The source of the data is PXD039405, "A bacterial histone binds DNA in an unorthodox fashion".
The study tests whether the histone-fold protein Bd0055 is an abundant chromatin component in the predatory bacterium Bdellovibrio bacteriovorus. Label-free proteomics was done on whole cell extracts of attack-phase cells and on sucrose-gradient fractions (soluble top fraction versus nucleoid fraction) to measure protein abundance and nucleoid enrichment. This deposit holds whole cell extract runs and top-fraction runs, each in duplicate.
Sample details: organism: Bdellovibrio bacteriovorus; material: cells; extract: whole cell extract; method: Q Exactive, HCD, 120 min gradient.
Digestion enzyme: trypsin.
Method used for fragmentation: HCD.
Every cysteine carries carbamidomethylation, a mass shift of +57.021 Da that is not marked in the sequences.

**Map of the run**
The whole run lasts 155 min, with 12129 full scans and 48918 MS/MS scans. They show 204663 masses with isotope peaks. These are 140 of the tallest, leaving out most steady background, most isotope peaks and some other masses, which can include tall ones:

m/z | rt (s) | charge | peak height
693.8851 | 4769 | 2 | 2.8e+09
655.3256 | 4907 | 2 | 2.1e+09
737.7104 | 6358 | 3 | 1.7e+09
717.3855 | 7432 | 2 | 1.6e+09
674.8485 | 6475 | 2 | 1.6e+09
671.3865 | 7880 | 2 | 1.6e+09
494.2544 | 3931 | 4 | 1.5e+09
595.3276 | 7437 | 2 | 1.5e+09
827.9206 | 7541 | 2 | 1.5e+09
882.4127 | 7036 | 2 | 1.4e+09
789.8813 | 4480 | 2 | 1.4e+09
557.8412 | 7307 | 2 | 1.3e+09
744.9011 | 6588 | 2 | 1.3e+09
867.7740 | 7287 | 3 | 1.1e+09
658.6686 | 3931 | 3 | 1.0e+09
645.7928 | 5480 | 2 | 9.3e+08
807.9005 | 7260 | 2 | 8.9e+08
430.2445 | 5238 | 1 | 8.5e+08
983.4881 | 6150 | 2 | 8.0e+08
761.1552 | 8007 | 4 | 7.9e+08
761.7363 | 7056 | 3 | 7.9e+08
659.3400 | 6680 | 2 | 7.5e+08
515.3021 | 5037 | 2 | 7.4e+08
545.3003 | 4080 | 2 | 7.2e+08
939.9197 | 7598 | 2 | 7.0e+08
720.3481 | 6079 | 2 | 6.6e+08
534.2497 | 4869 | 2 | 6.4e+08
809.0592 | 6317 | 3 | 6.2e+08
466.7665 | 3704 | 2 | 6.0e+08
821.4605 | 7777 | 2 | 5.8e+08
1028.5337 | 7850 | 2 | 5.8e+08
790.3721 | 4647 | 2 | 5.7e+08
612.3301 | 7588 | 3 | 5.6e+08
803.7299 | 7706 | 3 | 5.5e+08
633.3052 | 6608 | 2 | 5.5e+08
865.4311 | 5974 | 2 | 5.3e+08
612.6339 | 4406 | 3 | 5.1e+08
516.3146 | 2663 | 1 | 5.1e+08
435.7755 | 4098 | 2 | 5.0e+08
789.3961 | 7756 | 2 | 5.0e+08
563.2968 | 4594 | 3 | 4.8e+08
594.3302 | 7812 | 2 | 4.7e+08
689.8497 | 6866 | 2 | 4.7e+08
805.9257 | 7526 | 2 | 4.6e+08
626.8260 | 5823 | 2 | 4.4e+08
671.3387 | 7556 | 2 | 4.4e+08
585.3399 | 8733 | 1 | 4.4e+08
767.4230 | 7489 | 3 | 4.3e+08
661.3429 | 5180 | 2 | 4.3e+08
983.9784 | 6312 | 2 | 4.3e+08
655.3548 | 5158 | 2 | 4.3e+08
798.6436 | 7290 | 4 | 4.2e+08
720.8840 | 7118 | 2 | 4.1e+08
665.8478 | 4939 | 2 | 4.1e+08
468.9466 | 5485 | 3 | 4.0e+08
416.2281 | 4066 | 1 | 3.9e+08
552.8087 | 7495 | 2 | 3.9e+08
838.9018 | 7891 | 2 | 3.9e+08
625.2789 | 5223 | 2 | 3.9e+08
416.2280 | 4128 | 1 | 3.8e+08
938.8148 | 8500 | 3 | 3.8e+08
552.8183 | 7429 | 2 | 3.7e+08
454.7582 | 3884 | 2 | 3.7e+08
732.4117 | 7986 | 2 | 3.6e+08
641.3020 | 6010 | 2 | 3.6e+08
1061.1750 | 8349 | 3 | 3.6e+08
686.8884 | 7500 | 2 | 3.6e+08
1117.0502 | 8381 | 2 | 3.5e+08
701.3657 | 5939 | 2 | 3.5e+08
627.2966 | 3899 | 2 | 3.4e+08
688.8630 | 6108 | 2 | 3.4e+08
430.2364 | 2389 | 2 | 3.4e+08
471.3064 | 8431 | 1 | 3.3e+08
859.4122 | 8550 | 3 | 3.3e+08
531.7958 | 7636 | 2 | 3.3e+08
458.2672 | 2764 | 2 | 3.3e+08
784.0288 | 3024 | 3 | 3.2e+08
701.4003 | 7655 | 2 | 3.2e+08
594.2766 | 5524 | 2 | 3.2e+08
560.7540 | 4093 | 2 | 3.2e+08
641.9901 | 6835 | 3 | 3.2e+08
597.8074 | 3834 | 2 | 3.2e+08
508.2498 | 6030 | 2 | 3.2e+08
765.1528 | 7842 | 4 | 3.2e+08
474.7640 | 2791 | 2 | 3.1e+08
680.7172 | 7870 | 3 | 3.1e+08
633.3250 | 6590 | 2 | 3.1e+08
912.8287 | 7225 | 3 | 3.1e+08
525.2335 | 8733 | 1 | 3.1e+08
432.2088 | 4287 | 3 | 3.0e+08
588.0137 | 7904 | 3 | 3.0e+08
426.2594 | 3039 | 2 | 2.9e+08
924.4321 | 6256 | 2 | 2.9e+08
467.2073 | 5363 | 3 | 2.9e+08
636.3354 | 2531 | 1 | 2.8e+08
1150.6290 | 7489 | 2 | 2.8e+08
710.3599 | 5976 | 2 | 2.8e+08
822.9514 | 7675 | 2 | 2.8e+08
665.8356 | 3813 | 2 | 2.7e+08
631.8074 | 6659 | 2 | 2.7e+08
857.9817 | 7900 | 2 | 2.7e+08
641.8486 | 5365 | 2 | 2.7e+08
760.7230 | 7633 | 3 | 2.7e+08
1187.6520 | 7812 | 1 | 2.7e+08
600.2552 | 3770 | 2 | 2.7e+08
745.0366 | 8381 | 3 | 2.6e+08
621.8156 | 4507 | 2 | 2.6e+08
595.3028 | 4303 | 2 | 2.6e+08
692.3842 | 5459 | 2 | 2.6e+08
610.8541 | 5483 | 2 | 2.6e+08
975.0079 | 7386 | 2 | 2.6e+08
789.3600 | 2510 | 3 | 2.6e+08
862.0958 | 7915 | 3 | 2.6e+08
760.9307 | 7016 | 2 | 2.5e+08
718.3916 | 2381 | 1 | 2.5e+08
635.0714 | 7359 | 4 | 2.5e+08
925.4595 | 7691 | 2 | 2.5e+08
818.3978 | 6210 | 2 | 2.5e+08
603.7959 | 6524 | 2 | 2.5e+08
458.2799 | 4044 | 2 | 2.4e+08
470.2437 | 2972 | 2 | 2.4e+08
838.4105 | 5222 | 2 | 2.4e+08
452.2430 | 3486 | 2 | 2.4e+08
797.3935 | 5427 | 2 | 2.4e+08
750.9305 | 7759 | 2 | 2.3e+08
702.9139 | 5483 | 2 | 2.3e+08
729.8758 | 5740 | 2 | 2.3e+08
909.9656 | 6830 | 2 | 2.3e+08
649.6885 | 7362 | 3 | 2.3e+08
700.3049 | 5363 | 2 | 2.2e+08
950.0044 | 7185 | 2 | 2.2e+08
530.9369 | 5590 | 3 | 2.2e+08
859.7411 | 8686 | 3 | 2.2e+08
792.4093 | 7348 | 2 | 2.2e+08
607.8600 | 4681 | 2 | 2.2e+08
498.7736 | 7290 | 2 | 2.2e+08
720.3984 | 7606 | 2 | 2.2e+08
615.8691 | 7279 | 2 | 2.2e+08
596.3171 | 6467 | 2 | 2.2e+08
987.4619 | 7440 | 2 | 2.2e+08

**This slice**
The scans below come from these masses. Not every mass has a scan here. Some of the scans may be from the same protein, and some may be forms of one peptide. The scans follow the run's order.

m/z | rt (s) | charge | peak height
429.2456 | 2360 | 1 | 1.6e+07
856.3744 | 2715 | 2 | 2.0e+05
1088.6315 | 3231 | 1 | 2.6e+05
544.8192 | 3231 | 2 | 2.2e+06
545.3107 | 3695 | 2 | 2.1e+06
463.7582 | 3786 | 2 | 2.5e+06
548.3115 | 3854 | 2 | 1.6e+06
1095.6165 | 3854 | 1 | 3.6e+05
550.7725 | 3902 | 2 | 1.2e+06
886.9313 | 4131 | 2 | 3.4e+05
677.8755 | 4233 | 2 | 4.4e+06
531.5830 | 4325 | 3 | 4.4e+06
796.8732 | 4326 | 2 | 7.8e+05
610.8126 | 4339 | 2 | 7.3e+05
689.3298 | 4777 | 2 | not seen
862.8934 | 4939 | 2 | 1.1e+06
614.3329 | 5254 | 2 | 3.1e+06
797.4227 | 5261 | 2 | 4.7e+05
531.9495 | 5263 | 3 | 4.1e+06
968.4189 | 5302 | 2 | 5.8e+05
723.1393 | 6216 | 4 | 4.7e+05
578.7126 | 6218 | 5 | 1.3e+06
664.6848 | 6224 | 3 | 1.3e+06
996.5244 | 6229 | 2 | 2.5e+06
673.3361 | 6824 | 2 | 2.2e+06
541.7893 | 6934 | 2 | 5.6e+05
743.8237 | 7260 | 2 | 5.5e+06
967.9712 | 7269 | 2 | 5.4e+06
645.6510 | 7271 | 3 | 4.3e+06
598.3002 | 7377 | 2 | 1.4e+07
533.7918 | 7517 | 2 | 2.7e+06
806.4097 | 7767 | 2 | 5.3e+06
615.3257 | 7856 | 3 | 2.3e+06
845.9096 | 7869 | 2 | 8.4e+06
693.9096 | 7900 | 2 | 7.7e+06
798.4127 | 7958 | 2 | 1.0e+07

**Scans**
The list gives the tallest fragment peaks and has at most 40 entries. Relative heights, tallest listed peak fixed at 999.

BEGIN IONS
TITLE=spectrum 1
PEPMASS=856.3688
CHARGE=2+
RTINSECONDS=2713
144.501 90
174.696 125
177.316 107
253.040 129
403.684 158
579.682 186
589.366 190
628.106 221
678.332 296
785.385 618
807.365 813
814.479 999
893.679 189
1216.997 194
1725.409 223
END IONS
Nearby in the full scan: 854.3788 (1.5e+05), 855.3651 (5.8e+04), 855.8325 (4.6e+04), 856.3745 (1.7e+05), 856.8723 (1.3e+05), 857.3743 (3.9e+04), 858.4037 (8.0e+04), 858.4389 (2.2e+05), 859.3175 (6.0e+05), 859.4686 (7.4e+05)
Match: unknown

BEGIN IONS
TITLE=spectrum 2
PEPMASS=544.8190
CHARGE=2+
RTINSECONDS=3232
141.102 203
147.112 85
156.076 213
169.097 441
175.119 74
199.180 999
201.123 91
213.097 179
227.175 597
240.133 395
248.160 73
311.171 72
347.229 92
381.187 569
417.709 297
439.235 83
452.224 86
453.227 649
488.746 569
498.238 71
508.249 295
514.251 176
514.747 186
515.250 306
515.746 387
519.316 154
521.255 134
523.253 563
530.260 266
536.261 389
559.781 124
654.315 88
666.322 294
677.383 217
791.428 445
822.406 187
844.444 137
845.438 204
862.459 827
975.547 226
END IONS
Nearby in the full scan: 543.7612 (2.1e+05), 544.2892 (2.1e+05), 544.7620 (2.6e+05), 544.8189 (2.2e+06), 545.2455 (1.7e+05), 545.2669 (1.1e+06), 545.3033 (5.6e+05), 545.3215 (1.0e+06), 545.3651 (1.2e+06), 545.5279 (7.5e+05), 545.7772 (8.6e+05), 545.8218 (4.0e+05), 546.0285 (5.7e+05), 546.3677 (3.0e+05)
Match: LLANGTATVTK
Assignment confidence: 0.99
From: Uncharacterized protein (Bd2443, Q6MKF1)
Ion assignments:
ion	m/z
a2	199.180
y9	862.459
b2	227.175
y8	791.428
y10	975.547
y7	677.383
y9-NH3	845.438
y5	519.316
y9-H2O	844.444
y3	347.229
y1	147.112
y2	248.160

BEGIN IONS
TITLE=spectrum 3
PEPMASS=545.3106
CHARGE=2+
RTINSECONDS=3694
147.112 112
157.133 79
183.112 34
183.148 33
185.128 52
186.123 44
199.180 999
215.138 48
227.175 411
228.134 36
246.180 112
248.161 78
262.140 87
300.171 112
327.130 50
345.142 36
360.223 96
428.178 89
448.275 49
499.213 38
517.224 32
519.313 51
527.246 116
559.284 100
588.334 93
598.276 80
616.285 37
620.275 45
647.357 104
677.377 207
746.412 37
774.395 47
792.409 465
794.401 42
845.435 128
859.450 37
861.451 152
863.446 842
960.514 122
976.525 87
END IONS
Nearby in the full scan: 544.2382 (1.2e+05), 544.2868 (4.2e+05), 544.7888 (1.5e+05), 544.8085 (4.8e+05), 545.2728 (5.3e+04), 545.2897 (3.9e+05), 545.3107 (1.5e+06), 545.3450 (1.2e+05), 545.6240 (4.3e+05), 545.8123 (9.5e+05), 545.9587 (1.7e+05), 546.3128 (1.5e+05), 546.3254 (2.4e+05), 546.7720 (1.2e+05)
Relative to scan 2, this peptide measures about 0.98 Da heavier. The peaks in common include that scan's b2, y1, y2, y5 and y7. Moved by the same mass: that scan's y8 to 792.409, y9 to 863.446, y10 to 976.525.
Match: LLAN(deam)GTATVTK
Assignment confidence: 0.99
From: Uncharacterized protein (Bd2443, Q6MKF1)
Ion assignments:
ion	m/z
a2	199.180
y9	863.446
y8	792.409
b2	227.175
y7	677.377
y9-H2O	845.435
y1	147.112
y10	976.525
LA-CO internal	157.133
y2	248.161
LA internal	185.128
y5	519.313
y4	448.275
y8-H2O	774.395
AN(deam)GT internal	345.142

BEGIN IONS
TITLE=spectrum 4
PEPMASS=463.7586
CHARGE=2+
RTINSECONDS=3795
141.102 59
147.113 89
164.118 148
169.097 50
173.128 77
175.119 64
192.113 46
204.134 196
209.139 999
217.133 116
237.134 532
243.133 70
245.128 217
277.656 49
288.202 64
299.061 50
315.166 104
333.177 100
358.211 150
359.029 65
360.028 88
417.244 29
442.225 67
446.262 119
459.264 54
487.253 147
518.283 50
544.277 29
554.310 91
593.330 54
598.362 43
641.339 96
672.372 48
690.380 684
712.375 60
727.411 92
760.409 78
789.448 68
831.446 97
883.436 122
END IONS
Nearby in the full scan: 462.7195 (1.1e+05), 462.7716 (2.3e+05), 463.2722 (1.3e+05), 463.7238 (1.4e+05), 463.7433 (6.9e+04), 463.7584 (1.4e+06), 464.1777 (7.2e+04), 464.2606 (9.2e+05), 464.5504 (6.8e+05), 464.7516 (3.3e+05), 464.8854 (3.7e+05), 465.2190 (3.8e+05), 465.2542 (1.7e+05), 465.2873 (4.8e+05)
Match: HVPFLEGK
Assignment confidence: 0.99
From: (DCTP deaminase), deoxycytidine triphosphate deaminase (dcd, Q6MKH9)
Ion assignments:
ion	m/z
a2	209.139
y6	690.380
b2	237.134
PF internal	245.128
y2	204.134
PFL internal	358.211
PFLE internal	487.253
y4	446.262
PF-CO internal	217.133
y3-H2O	315.166
y3	333.177
y1	147.113
LE internal	243.133
y7	789.448
y5	593.330
y6-H2O	672.372
PFLEG internal	544.277

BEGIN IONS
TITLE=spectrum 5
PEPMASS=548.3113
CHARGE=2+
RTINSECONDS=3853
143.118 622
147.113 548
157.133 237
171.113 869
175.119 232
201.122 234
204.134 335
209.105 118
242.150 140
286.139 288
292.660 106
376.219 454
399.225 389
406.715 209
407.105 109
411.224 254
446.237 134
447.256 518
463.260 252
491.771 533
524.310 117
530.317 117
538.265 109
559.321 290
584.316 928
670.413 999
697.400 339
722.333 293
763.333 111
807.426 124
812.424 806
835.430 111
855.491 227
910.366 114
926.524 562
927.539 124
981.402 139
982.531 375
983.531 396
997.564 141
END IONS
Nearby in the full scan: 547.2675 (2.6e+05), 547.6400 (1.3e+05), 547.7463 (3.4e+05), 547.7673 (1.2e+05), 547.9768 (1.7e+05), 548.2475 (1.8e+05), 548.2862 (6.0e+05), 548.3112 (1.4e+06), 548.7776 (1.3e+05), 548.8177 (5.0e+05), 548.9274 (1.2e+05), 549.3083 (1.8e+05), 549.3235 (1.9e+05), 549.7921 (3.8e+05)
Match: LGIDIHATAGK
Assignment confidence: 0.99
From: (DCTP deaminase), deoxycytidine triphosphate deaminase (dcd, Q6MKH9)
Ion assignments:
ion	m/z
y6	584.316
b2	171.113
y8	812.424
a2	143.118
y1	147.113
y10(2+)	491.771
y5	447.256
y4	376.219
y10+i	983.531
b4	399.225
y10	982.531
y7	697.400
y2	204.134
GID internal	286.139
b8(2+)	411.224
y9(2+)	463.260
y8(2+)	406.715
HA internal	209.105
y6(2+)	292.660
Looks chimeric with: VAAGQPIEAIK/2 at m/z 548.82, with b3 242.150, y6 670.413, y8 855.491, y9 926.524, y10 997.564

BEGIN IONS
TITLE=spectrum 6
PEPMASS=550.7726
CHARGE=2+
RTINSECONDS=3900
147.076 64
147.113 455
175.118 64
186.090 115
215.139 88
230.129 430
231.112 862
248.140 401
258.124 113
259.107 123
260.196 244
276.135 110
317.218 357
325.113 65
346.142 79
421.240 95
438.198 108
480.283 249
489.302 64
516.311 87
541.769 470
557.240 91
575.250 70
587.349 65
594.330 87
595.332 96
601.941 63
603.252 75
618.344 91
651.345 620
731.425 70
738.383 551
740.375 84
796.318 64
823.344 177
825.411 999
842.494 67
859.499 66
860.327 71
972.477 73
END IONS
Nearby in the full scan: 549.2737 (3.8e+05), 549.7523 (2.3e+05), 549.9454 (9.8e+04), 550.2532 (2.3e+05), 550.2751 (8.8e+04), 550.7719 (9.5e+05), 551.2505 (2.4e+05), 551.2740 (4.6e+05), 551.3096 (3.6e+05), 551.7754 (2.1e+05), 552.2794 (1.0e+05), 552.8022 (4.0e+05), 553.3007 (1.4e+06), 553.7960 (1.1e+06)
Match: QFSSGNYGLK
Assignment confidence: 0.99
From: Uncharacterized protein (Bd2443, Q6MKF1)
Ion assignments:
ion	m/z
y8	825.411
y6	651.345
y7	738.383
precursor-H2O(2+)	541.769
y1	147.113
a2	248.140
y3	317.218
y4	480.283
y2	260.196
b8-H2O	823.344
b2-NH3	259.107
b2-H2O	258.124
b2	276.135
y5	594.330
b3-NH3	346.142
b6-H2O	603.252
y9	972.477

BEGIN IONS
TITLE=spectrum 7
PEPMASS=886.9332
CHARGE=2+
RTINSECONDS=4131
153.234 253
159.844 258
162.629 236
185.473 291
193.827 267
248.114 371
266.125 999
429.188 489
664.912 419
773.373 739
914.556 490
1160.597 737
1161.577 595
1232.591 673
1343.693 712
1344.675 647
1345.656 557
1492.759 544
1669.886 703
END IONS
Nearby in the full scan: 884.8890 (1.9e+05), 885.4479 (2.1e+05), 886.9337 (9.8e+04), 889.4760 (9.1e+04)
Match: no confident match

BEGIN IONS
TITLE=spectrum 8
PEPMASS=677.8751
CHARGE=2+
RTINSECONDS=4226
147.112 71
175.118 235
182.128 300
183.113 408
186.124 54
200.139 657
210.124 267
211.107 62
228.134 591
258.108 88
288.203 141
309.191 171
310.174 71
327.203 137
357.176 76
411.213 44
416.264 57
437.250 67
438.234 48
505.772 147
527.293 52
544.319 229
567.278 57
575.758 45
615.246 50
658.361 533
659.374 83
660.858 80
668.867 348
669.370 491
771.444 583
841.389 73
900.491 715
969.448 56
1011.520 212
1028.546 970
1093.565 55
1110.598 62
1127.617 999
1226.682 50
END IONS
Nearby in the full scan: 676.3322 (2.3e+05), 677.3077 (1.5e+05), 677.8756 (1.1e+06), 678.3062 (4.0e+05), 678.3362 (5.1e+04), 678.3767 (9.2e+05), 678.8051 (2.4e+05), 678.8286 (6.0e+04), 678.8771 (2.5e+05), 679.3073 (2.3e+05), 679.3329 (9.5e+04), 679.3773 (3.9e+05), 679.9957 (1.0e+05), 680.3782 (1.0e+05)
Match: QVVQELNQQIR
Assignment confidence: 0.99
From: Uncharacterized protein (Bd2443, Q6MKF1)
Ion assignments:
ion	m/z
y9	1127.617
y8	1028.546
y7	900.491
a2	200.139
b2	228.134
y6	771.444
y5	658.361
precursor-H2O(2+)+i	669.370
precursor-H2O(2+)	668.867
b2-H2O	210.124
y1	175.118
y4	544.319
y8-NH3	1011.520
b3-H2O	309.191
y8-H2O(2+)	505.772
y2	288.203
b3	327.203
QE internal	258.108
VQE internal	357.176
b3-NH3	310.174
b4-H2O	437.250
b2-NH3	211.107
y9-NH3	1110.598
b5-NH3	567.278
y3	416.264
y4-NH3	527.293
y10	1226.682
b4-NH3	438.234

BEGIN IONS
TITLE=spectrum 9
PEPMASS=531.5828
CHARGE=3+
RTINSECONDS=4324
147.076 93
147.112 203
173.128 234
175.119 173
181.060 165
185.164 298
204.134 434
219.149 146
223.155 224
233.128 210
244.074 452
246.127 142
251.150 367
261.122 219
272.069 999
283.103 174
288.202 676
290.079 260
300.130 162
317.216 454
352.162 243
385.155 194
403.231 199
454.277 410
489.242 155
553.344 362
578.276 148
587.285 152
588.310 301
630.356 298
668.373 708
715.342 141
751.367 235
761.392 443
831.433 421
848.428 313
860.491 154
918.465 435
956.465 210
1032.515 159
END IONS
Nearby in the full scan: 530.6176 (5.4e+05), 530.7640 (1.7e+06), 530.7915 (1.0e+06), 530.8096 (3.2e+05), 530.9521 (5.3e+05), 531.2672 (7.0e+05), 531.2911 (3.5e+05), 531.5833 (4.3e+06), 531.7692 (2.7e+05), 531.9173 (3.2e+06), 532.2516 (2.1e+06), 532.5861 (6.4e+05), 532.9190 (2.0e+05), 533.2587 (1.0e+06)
Match: ECLGTNSYDVHLGK
Assignment confidence: 0.99
From: (DCTP deaminase), deoxycytidine triphosphate deaminase (dcd, Q6MKH9)
Ion assignments:
ion	m/z
b2-H2O	272.069
y6	668.373
y3	317.216
y8	918.465
y2	204.134
y7	831.433
y4	454.277
HL internal	251.150
y5	553.344
b2	290.079
DVH internal	352.162
HL-CO internal	223.155
y1	147.112
b3-H2O	385.155
y9	1032.515

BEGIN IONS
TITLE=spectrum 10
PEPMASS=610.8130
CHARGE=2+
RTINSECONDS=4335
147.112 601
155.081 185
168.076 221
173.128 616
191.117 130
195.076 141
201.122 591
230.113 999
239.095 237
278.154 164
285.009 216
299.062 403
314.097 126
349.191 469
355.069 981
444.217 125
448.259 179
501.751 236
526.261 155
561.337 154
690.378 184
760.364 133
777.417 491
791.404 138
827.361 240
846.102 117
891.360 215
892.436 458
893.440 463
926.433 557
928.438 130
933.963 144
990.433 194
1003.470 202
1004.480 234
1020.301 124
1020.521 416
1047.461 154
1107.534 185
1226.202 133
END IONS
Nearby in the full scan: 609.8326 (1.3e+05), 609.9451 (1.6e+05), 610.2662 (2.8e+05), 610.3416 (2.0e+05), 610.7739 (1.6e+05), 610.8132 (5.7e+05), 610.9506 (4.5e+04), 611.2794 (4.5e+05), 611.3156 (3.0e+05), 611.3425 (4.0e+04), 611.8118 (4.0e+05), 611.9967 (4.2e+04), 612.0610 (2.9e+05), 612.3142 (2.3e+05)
Match: LSQDSEIVAMK
Assignment confidence: 0.99
From: Predicted permease YjgP/YjgQ family (Bd2471, Q6MKD0)
Ion assignments:
ion	m/z
a2	173.128
y1	147.112
b2	201.122
b9-NH3	926.433
y7	777.417
y3	349.191
y8+i	893.440
y8	892.436
y9	1020.521
y9-H2O(2+)	501.751
y9-NH3+i	1004.480
y9-NH3	1003.470
y10	1107.534
y6	690.378
y4	448.259
y2	278.154
y5	561.337
b4	444.217

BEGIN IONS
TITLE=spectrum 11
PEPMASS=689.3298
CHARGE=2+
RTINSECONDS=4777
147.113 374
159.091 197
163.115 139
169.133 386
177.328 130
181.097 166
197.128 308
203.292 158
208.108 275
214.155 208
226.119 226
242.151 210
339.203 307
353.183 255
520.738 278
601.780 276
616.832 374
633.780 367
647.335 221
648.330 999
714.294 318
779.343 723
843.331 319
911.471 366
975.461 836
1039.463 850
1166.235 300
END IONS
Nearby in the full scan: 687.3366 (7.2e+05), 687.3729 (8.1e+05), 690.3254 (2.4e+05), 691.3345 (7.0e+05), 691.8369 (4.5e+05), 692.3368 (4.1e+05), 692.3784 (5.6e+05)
Match: QPIPVESM(ox)M(ox)WK
Assignment confidence: 0.99
From: (DCTP deaminase), deoxycytidine triphosphate deaminase (dcd, Q6MKH9)
Ion assignments:
ion	m/z
y8	1039.463
y8-CH4SO	975.461
y6-CH4SO	779.343
y1	147.113
y6	843.331
y5	714.294
b3	339.203
b2-H2O	208.108
b2	226.119
b6-NH3	647.335
imm(W)	159.091

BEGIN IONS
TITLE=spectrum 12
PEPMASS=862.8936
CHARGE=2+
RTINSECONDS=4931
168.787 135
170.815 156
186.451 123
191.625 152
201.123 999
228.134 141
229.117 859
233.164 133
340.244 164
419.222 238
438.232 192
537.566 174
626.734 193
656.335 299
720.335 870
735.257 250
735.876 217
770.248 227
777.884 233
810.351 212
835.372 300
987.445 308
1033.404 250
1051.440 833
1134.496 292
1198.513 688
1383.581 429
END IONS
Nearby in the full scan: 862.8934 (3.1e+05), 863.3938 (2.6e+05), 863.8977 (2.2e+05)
Match: EVIGGAFSEDGPM(ox)TGGGK
Assignment confidence: 0.90
From: Uncharacterized protein (Bd2443, Q6MKF1)
Ion assignments:
ion	m/z
a2	201.123
y8	720.335
b2	229.117
y11	1051.440
y12	1198.513
y15	1383.581
b10-H2O	987.445
y9	835.372
b7-H2O	656.335
y5	419.222
b5-H2O	438.232
IGG internal	228.134

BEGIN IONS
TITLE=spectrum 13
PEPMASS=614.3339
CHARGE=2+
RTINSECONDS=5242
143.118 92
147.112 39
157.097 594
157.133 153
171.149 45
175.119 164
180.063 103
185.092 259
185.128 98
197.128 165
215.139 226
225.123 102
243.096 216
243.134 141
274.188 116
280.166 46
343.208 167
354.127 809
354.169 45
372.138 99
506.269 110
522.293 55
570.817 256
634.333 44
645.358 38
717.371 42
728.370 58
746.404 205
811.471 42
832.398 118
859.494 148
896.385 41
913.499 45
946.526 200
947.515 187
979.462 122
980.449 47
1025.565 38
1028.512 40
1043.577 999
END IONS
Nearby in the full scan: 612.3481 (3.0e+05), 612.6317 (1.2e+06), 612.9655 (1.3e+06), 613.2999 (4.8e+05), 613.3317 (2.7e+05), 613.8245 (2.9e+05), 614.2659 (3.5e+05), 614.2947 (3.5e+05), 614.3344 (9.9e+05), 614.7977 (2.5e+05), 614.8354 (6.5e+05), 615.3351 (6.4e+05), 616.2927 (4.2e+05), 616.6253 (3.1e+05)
Match: SPPSLTLEEVR
Assignment confidence: 0.99
From: Predicted permease YjgP/YjgQ family (Bd2471, Q6MKD0)
Ion assignments:
ion	m/z
y9	1043.577
a2	157.097
b2	185.092
y10(2+)	570.817
LT internal	215.139
y6	746.404
y8	946.526
LT-H2O internal	197.128
y1	175.119
y7	859.494
LE internal	243.134
y2	274.188
LE-H2O internal	225.123
y9(2+)	522.293
y5	645.358
y9-H2O	1025.565

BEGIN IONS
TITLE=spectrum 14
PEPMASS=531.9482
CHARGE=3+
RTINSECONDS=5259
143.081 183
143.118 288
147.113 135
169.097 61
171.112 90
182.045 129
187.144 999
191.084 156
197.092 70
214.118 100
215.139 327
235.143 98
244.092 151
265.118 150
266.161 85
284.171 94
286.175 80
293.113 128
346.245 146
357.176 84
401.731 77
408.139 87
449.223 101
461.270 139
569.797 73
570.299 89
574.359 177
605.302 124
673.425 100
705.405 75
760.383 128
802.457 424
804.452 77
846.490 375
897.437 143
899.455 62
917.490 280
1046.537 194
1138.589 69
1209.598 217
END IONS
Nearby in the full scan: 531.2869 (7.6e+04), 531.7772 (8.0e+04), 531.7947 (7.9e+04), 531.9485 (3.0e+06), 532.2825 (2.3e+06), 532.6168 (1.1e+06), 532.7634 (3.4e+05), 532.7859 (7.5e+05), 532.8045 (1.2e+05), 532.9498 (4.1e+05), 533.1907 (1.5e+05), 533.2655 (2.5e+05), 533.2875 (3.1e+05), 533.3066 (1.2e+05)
Match: TLAVYEDEVLDAKK
Assignment confidence: 0.99
From: (DCTP deaminase), deoxycytidine triphosphate deaminase (dcd, Q6MKH9)
Ion assignments:
ion	m/z
a2	187.144
y7	802.457
b2	215.139
AV-CO internal	143.118
y8	917.490
y10	1209.598
y9	1046.537
y5	574.359
YE-CO internal	265.118
y3	346.245
y4	461.270
y1	147.113
YE internal	293.113
y10(2+)	605.302
y6	673.425
AV internal	171.112
YED internal	408.139
b3	286.175
y7(2+)	401.731

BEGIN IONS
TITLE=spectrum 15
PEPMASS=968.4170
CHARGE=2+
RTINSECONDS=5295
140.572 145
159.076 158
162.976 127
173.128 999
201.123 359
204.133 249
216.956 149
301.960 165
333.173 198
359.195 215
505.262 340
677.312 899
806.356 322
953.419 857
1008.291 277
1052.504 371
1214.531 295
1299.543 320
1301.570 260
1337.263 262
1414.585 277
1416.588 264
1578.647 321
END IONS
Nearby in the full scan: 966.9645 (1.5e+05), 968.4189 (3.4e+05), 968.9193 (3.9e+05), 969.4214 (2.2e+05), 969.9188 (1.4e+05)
Match: TVGTYDSCVFEGDTAEGK
Assignment confidence: 0.99
From: Uncharacterized protein (Bd2443, Q6MKF1)
Ion assignments:
ion	m/z
a2	173.128
y7	677.312
y9	953.419
y10	1052.504
b2	201.123
y5	505.262
y8	806.356
y12	1299.543
y13	1414.585
y2	204.133
b4	359.195
y3	333.173
GT internal	159.076

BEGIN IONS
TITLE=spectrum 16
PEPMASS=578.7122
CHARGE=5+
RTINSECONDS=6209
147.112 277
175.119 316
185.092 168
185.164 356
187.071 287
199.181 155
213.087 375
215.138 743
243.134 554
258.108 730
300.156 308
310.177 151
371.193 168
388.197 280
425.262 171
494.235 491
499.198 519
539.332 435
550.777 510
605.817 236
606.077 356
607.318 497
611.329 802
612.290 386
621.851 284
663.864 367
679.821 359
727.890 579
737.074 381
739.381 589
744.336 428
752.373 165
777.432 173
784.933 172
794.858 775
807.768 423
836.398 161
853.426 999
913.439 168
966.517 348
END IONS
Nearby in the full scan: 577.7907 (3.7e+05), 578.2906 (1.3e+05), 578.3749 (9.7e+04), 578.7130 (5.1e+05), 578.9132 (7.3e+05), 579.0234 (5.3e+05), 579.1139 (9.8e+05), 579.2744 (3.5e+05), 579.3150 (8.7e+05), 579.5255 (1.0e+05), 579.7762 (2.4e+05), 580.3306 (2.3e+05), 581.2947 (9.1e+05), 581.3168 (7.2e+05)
Match: AGEIVPDPTRPGHEILLQLNQGEIHR
Assignment confidence: 0.90
From: Predicted permease YjgP/YjgQ family (Bd2471, Q6MKD0)
Ion assignments:
ion	m/z
y7	853.426
y5	611.329
b3	258.108
y6	739.381
y8	966.517
y1	175.119
GEI internal	300.156
y3	425.262
b4	371.193
y7-NH3	836.398

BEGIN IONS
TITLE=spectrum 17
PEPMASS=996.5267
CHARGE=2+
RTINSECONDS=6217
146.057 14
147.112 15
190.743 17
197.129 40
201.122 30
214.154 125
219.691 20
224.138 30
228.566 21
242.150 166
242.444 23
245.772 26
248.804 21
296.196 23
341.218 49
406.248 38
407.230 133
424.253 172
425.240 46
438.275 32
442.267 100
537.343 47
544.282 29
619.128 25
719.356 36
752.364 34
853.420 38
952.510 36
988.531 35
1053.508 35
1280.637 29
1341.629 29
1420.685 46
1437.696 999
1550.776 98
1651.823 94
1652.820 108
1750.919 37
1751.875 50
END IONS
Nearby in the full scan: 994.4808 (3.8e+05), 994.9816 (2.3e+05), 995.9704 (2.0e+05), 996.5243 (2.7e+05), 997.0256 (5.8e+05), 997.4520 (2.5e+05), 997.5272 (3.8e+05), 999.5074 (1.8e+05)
Match: QIVTLPTGETVTYNAQTR
Assignment confidence: 0.90
From: Uncharacterized protein (Bd2443, Q6MKF1)
Ion assignments:
ion	m/z
y13	1437.696
b4-H2O	424.253
b2	242.150
a2	214.154
y15+i	1652.820
b4	442.267
y14	1550.776
y15	1651.823
b3	341.218
b5-H2O	537.343
y13-NH3	1420.685
b4-NH3	425.240
y7	853.420
y16	1750.919
y13(2+)	719.356
y6	752.364
b2-H2O	224.138
VT internal	201.122

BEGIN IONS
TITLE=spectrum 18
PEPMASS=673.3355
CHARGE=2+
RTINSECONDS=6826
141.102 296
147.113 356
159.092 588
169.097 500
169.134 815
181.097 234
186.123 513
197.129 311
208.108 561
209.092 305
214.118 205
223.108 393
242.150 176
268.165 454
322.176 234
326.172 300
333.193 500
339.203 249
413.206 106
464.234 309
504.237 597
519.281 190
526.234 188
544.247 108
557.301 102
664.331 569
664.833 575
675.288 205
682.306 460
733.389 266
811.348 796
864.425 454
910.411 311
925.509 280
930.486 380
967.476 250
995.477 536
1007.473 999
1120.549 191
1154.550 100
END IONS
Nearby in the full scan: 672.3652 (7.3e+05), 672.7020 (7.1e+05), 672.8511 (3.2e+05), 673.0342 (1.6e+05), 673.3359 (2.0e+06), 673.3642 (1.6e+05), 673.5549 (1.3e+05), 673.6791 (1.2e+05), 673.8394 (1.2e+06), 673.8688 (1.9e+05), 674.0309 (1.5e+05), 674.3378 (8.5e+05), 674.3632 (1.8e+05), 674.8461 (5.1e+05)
Relative to scan 11, this peptide measures about 31.99 Da lighter. Shared peaks include that scan's b3 and y1. Shifted by that mass: scan 11's y5 to 682.306, y6 to 811.348, y8 to 1007.473.
Match: QPIPVESMMWK
Assignment confidence: 0.99
From: (DCTP deaminase), deoxycytidine triphosphate deaminase (dcd, Q6MKH9)
Ion assignments:
ion	m/z
y8	1007.473
PV-CO internal	169.134
y6	811.348
y8(2+)	504.237
imm(W)	159.092
precursor-H2O(2+)+i	664.833
precursor-H2O(2+)	664.331
b2-H2O	208.108
b9-H2O	995.477
y2	333.193
y5	682.306
b8-H2O	864.425
y1	147.113
PV internal	197.129
y7	910.411
y3	464.234
b2-NH3	209.092
PVE internal	326.172
b7-H2O	733.389
b3	339.203
b3-NH3	322.176
PVESMM internal	675.288
y9	1120.549
PVESM internal	544.247
PVES internal	413.206

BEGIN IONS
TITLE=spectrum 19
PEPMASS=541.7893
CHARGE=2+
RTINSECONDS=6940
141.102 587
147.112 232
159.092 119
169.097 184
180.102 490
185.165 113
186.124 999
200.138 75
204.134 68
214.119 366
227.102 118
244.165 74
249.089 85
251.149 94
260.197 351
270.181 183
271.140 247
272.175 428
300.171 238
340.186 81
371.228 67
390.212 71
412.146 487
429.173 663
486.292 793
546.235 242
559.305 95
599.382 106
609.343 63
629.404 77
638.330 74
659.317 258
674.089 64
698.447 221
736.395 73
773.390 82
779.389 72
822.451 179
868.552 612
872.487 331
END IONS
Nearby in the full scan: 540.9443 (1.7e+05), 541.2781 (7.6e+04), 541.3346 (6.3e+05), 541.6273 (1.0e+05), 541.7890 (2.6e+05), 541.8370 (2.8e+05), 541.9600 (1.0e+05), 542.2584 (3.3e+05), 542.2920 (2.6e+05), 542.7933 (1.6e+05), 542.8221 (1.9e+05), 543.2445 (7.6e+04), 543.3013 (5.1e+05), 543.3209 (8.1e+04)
Match: LM(ox)ALTFWGK
Assignment confidence: 0.90
From: NADH dehydrogenase I chain L (nuoL, Q6MGN6)
Ion assignments:
ion	m/z
y2-H2O	186.124
y1	147.112
y7	822.451
imm(W)	159.092
y5	638.330
y3	390.212
y2	204.134
Looks chimeric with: NVGLVLPELK/2 at m/z 541.33, with b2 214.119, y2 260.197, b3 271.140, y4 486.292, y6 698.447, y8 868.552

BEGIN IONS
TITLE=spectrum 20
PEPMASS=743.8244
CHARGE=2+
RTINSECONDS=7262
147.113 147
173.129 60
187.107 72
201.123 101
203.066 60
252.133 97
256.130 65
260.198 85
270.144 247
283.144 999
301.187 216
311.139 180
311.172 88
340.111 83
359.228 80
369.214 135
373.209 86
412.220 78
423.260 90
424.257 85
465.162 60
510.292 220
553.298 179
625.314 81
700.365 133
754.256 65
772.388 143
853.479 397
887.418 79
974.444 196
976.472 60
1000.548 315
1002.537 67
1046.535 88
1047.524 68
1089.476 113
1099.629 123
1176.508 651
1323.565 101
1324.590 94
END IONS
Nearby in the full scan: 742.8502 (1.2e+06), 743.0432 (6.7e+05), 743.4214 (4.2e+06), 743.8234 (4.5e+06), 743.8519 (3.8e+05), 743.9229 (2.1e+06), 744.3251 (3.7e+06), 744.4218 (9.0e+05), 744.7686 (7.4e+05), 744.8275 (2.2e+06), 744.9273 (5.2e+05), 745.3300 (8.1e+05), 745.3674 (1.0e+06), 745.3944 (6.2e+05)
Match: YFSDSDFDSYLK
Assignment confidence: 0.99
From: Uncharacterized protein (Bd2443, Q6MKF1)
Ion assignments:
ion	m/z
a2	283.144
y10	1176.508
y4	510.292
y8	974.444
b2	311.139
y1	147.113
y6	772.388
y9	1089.476
y11	1323.565
y3	423.260
y2	260.198
y5	625.314
y7	887.418
SD internal	203.066
DSDF internal	465.162

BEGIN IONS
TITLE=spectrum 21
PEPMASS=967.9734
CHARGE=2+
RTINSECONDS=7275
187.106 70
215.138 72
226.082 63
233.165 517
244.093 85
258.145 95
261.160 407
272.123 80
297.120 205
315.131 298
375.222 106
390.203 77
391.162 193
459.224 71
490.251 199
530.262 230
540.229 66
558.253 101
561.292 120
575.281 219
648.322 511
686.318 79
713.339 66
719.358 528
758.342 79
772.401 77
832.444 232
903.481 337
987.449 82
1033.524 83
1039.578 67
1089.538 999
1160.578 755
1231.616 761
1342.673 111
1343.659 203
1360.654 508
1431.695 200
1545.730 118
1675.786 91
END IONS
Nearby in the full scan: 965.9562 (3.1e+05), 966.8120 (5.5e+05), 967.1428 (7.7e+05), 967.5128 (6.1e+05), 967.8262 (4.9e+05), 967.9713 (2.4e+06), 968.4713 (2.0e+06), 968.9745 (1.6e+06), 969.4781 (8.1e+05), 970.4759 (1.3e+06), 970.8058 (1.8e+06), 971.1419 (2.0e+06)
Match: LFENAEAAGEALASADVEK
Assignment confidence: 0.99
From: Uncharacterized protein (Bd2443, Q6MKF1)
Ion assignments:
ion	m/z
y11	1089.538
y13	1231.616
y12	1160.578
y7	719.358
a2	233.165
y6	648.322
y14	1360.654
b2	261.160
y9	903.481
ENA internal	315.131
y8	832.444
b5	575.281
ENA-H2O internal	297.120
y15	1431.695
y4	490.251
FEN internal	391.162
y5	561.292
y16	1545.730
y3	375.222
b5-NH3	558.253
y2-H2O	258.145
EN internal	244.093
AEA internal	272.123
b6-H2O	686.318
b7-NH3	758.342
b3	390.203
EN-H2O internal	226.082

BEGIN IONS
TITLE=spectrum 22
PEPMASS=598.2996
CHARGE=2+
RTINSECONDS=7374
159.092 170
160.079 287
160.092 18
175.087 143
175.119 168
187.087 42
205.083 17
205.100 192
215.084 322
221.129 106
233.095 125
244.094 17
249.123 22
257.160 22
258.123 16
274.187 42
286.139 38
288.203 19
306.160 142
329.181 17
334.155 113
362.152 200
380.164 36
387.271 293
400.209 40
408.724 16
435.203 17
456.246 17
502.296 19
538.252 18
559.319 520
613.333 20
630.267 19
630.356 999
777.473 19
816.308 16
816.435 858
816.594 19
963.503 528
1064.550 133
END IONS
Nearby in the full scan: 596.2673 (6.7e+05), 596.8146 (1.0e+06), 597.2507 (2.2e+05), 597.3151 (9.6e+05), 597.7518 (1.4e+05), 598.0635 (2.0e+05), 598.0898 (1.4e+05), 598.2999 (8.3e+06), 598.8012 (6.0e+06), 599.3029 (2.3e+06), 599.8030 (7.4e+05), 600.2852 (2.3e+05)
Match: MTFWAGDLVR
Assignment confidence: 0.99
From: NADH dehydrogenase I chain L (nuoL, Q6MGN6)
Ion assignments:
ion	m/z
y6	630.356
y7	816.435
y8	963.503
y5	559.319
b2-H2O	215.084
y3	387.271
b3-H2O	362.152
a2	205.100
imm(W)	159.092
y1	175.119
FW-CO internal	306.160
y9	1064.550
b2	233.095
FW internal	334.155
TF-CO internal	221.129
y2	274.187
y7-NH3(2+)	400.209
GDL internal	286.139
b3	380.164
y2-NH3	257.160
TF internal	249.123
y6-NH3	613.333
y4	502.296
TFW internal	435.203
AGD internal	244.094
y7(2+)	408.724
WA internal	258.123

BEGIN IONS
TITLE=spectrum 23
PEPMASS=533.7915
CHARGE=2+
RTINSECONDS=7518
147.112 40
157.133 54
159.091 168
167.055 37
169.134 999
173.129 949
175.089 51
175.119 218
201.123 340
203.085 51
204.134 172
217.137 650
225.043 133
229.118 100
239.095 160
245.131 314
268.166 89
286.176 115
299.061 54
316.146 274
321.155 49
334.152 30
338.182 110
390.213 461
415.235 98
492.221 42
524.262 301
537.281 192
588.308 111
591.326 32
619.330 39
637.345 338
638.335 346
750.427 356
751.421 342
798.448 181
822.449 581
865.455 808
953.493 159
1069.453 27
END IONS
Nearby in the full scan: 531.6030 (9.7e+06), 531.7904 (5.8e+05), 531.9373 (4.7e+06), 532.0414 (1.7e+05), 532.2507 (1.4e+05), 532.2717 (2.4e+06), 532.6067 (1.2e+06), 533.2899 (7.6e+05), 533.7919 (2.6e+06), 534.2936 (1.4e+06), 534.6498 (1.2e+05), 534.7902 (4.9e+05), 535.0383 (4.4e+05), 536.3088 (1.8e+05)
Against scan 19, this peptide measures about 16.00 Da lighter. Recurring here: that scan's y1, y2, y3, y5 and y7.
Match: LMALTFWGK
Assignment confidence: 0.99
From: NADH dehydrogenase I chain L (nuoL, Q6MGN6)
Ion assignments:
ion	m/z
a2	217.137
y7	822.449
y3	390.213
y5	638.335
b2	245.131
y4	537.281
y2	204.134
imm(W)	159.091
y8	953.493
ALT internal	286.176
ALT-H2O internal	268.166
TFWG internal	492.221
y1	147.112

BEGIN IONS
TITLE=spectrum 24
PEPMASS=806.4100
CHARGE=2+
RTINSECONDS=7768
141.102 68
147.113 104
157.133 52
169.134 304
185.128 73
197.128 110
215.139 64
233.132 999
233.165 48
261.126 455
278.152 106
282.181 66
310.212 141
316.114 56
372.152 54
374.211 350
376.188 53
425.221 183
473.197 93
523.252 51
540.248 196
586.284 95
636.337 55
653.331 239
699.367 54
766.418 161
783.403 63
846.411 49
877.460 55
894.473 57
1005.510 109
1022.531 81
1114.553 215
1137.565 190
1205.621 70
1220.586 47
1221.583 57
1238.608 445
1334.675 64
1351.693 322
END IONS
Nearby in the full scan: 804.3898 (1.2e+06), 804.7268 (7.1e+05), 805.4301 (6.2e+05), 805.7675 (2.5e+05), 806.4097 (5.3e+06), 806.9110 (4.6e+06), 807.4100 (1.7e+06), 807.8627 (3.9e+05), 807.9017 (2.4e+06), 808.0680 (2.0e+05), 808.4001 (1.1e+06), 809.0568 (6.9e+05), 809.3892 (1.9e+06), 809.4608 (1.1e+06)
Match: M(ox)ILTDQQILDFMK
Assignment confidence: 0.99
From: (DCTP deaminase), deoxycytidine triphosphate deaminase (dcd, Q6MKH9)
Ion assignments:
ion	m/z
a2	233.132
b2	261.126
y10	1238.608
b3	374.211
y11	1351.693
y5	653.331
y4	540.248
y9	1137.565
y3	425.221
y6	766.418
b3-CH4SO	310.212
b2-CH4SO	197.128
y8-NH3	1005.510
y2	278.152
y1	147.113
TDQQ internal	473.197
y8	1022.531
b11	1334.675
LT internal	215.139
y10-NH3	1221.583
y7	894.473
DQQ internal	372.152
LDF internal	376.188
b7	846.411
y10-H2O	1220.586
Looks chimeric with: IAEDAPYAFLFNDK/2 at m/z 807.40, with b2 185.128, y4 523.252, y5 636.337, y6 783.403, y9 1114.553

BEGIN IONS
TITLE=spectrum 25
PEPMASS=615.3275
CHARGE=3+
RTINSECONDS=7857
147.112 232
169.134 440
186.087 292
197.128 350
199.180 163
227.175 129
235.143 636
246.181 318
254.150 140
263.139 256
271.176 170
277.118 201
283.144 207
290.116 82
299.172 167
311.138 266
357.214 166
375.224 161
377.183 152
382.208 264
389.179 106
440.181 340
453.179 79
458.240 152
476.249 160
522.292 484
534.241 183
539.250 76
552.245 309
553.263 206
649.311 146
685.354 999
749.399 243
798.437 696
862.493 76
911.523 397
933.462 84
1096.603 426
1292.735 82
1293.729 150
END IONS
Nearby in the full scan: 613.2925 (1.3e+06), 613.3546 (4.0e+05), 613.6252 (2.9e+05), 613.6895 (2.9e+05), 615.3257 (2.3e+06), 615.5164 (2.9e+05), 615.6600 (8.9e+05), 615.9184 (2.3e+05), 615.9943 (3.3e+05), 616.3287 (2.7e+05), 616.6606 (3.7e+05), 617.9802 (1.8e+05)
Match: VYTGMPVGQLIYFEVK
Assignment confidence: 0.99
From: (DCTP deaminase), deoxycytidine triphosphate deaminase (dcd, Q6MKH9)
Ion assignments:
ion	m/z
y5	685.354
y6	798.437
a2	235.143
y4	522.292
PV-CO internal	169.134
y9	1096.603
y7	911.523
PV internal	197.128
YFE internal	440.181
y2	246.181
b5	552.245
GQ internal	186.087
YF internal	311.138
PVGQ internal	382.208
b2	263.139
y1	147.112
YF-CO internal	283.144
IYFE internal	553.263
FE internal	277.118
b5-H2O	534.241
GQL internal	299.172
y3-H2O	357.214
LI-CO internal	199.180
y3	375.224
PVG internal	254.150
LI internal	227.175
y11	1292.735
TGM internal	290.116
YTGM internal	453.179
YFEV internal	539.250

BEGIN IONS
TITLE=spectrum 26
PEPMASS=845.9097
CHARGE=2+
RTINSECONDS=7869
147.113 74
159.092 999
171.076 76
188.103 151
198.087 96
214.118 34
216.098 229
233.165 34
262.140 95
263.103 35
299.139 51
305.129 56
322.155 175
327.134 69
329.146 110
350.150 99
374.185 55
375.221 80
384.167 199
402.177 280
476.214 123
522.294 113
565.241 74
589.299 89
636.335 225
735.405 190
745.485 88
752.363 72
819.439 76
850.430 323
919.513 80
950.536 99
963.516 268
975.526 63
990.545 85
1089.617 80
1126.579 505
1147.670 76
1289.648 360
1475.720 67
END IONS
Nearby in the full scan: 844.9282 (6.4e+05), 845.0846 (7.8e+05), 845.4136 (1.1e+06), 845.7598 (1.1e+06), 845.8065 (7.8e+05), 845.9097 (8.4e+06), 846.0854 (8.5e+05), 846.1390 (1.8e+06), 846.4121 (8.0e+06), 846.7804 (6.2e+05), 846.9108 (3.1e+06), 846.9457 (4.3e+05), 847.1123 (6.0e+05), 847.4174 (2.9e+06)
Match: NTWYYIDVNFIDK
Assignment confidence: 0.99
From: NADH dehydrogenase I chain L (nuoL, Q6MGN6)
Ion assignments:
ion	m/z
imm(W)	159.092
y9	1126.579
y10	1289.648
y7	850.430
b3	402.177
y8	963.516
b2	216.098
y5	636.335
b3-H2O	384.167
y6	735.405
WY-CO internal	322.155
a2	188.103
DVNF internal	476.214
y4	522.294
DVN internal	329.146
WY internal	350.150
b2-H2O	198.087
y2	262.140
y3	375.221
y1	147.113
b4	565.241
YY internal	327.134
y11	1475.720
a3	374.185
YY-CO internal	299.139
VN internal	214.118

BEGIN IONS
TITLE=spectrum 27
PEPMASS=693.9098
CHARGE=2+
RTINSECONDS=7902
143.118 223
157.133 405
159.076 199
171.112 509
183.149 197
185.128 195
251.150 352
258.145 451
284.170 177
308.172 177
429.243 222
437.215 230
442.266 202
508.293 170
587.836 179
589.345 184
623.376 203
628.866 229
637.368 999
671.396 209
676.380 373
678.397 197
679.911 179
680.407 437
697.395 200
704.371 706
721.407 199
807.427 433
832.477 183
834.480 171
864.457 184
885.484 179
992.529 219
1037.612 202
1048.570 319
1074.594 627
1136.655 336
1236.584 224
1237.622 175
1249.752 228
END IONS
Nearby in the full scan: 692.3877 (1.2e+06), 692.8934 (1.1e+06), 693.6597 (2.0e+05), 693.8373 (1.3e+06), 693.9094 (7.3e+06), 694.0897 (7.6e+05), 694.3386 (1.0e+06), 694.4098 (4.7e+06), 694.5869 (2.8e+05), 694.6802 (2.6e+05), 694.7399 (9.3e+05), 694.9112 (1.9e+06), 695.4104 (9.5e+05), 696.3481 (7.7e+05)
Match: AKLFGQALSLNPK
Assignment confidence: 0.35
Other candidates: SLRGGTLLMTPLK (confidence 0.10); something else (confidence 0.55)
From: Secreted protein (Z4196, A0A9Q7EEZ3, Escherichia coli), if the peptide is right
Ion assignments (best match):
ion	m/z
y10	1074.594
y6	671.396

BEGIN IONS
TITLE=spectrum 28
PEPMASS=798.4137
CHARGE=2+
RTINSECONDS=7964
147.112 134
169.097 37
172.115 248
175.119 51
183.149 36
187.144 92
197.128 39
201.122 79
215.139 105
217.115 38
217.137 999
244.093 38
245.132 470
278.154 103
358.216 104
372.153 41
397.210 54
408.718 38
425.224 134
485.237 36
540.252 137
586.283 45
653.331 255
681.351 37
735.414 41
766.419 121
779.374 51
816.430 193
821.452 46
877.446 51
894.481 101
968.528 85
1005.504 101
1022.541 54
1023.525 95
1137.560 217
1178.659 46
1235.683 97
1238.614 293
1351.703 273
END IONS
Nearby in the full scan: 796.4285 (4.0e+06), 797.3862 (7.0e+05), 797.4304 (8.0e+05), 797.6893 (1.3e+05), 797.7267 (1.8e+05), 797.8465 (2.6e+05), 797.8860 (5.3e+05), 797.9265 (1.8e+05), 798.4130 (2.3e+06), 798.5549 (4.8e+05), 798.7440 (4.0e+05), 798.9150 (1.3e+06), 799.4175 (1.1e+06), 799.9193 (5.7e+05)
Compared with scan 24, the neutral mass is about 15.99 Da lighter. Recurring here: that scan's y4, y5, y6, y7, y8, y9, y10 and y11. Shifted by that mass: scan 24's b2 to 245.132, b3 to 358.216.
Match: MILTDQQILDFMK
Assignment confidence: 0.99
From: (DCTP deaminase), deoxycytidine triphosphate deaminase (dcd, Q6MKH9)
Ion assignments:
ion	m/z
a2	217.137
b2	245.132
y10	1238.614
y11	1351.703
y5	653.331
y9	1137.560
y4	540.252
y1	147.112
y3	425.224
y6	766.419
LT internal	215.139
b3	358.216
y2	278.154
y8-NH3	1005.504
y7	894.481
LT-CO internal	187.144
y8	1022.541
y7-NH3	877.446
DQQ internal	372.153
LT-H2O internal	197.128
DQ internal	244.093
DQQI internal	485.237

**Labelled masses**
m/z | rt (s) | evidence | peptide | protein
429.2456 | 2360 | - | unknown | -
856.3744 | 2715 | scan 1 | unknown | -
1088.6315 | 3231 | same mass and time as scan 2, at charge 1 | LLANGTATVTK | Uncharacterized protein (Q6MKF1)
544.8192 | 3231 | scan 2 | LLANGTATVTK | Uncharacterized protein (Q6MKF1)
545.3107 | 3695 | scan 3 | LLAN(deam)GTATVTK | Uncharacterized protein (Q6MKF1)
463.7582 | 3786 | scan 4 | HVPFLEGK | dcd
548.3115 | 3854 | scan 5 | LGIDIHATAGK | dcd
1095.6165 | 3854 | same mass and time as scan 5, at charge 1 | LGIDIHATAGK | dcd
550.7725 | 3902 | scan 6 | QFSSGNYGLK | Uncharacterized protein (Q6MKF1)
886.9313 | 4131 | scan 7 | unknown | -
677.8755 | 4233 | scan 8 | QVVQELNQQIR | Uncharacterized protein (Q6MKF1)
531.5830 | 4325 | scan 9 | ECLGTNSYDVHLGK | dcd
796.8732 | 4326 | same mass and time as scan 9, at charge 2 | ECLGTNSYDVHLGK | dcd
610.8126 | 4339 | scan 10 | LSQDSEIVAMK | Predicted permease YjgP/YjgQ family (Q6MKD0)
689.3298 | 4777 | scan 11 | QPIPVESM(ox)M(ox)WK | dcd
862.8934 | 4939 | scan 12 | EVIGGAFSEDGPM(ox)TGGGK | Uncharacterized protein (Q6MKF1)
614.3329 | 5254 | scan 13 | SPPSLTLEEVR | Predicted permease YjgP/YjgQ family (Q6MKD0)
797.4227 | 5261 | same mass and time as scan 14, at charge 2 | TLAVYEDEVLDAKK | dcd
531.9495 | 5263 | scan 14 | TLAVYEDEVLDAKK | dcd
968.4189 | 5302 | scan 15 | TVGTYDSCVFEGDTAEGK | Uncharacterized protein (Q6MKF1)
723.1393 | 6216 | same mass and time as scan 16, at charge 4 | AGEIVPDPTRPGHEILLQLNQGEIHR | Predicted permease YjgP/YjgQ family (Q6MKD0)
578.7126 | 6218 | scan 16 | AGEIVPDPTRPGHEILLQLNQGEIHR | Predicted permease YjgP/YjgQ family (Q6MKD0)
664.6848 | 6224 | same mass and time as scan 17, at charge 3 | QIVTLPTGETVTYNAQTR | Uncharacterized protein (Q6MKF1)
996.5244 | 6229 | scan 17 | QIVTLPTGETVTYNAQTR | Uncharacterized protein (Q6MKF1)
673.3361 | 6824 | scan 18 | QPIPVESMMWK | dcd
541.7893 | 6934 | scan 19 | LM(ox)ALTFWGK | nuoL
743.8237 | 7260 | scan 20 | YFSDSDFDSYLK | Uncharacterized protein (Q6MKF1)
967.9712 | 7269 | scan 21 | LFENAEAAGEALASADVEK | Uncharacterized protein (Q6MKF1)
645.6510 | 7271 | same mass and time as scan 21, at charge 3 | LFENAEAAGEALASADVEK | Uncharacterized protein (Q6MKF1)
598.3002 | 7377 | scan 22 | MTFWAGDLVR | nuoL
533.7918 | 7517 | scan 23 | LMALTFWGK | nuoL
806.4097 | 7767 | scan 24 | M(ox)ILTDQQILDFMK | dcd
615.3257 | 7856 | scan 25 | VYTGMPVGQLIYFEVK | dcd
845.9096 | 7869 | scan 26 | NTWYYIDVNFIDK | nuoL
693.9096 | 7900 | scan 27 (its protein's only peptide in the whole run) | AKLFGQALSLNPK (only a guess) | Secreted protein (A0A9Q7EEZ3), if the peptide is right (rests on one peptide)
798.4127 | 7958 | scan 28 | MILTDQQILDFMK | dcd

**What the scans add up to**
- Scans 2, 3, 6, 8, 12, 15, 17, 20 and 21: 8 peptides of Uncharacterized protein (Bd2443, Q6MKF1). These scans cover residues 114-123, 149-167, 193-203, 270-287, 359-394, 421-431 and 457-468 of its 475 residues.
- Scans 4, 5, 9, 11, 14, 18, 24, 25 and 28: 7 peptides of (DCTP deaminase), deoxycytidine triphosphate deaminase (dcd, Q6MKH9). These scans cover residues 1-13, 25-52, 87-94, 100-110, 131-146 and 165-175 of its 178 residues.
- Scans 10, 13 and 16: 3 peptides of Predicted permease YjgP/YjgQ family (Bd2471, Q6MKD0). These scans cover residues 85-95, 197-222 and 251-261 of its 367 residues.
- Scans 19, 22, 23 and 26: 3 peptides of NADH dehydrogenase I chain L (nuoL, Q6MGN6). These scans cover residues 439-447 and 586-608 of its 643 residues.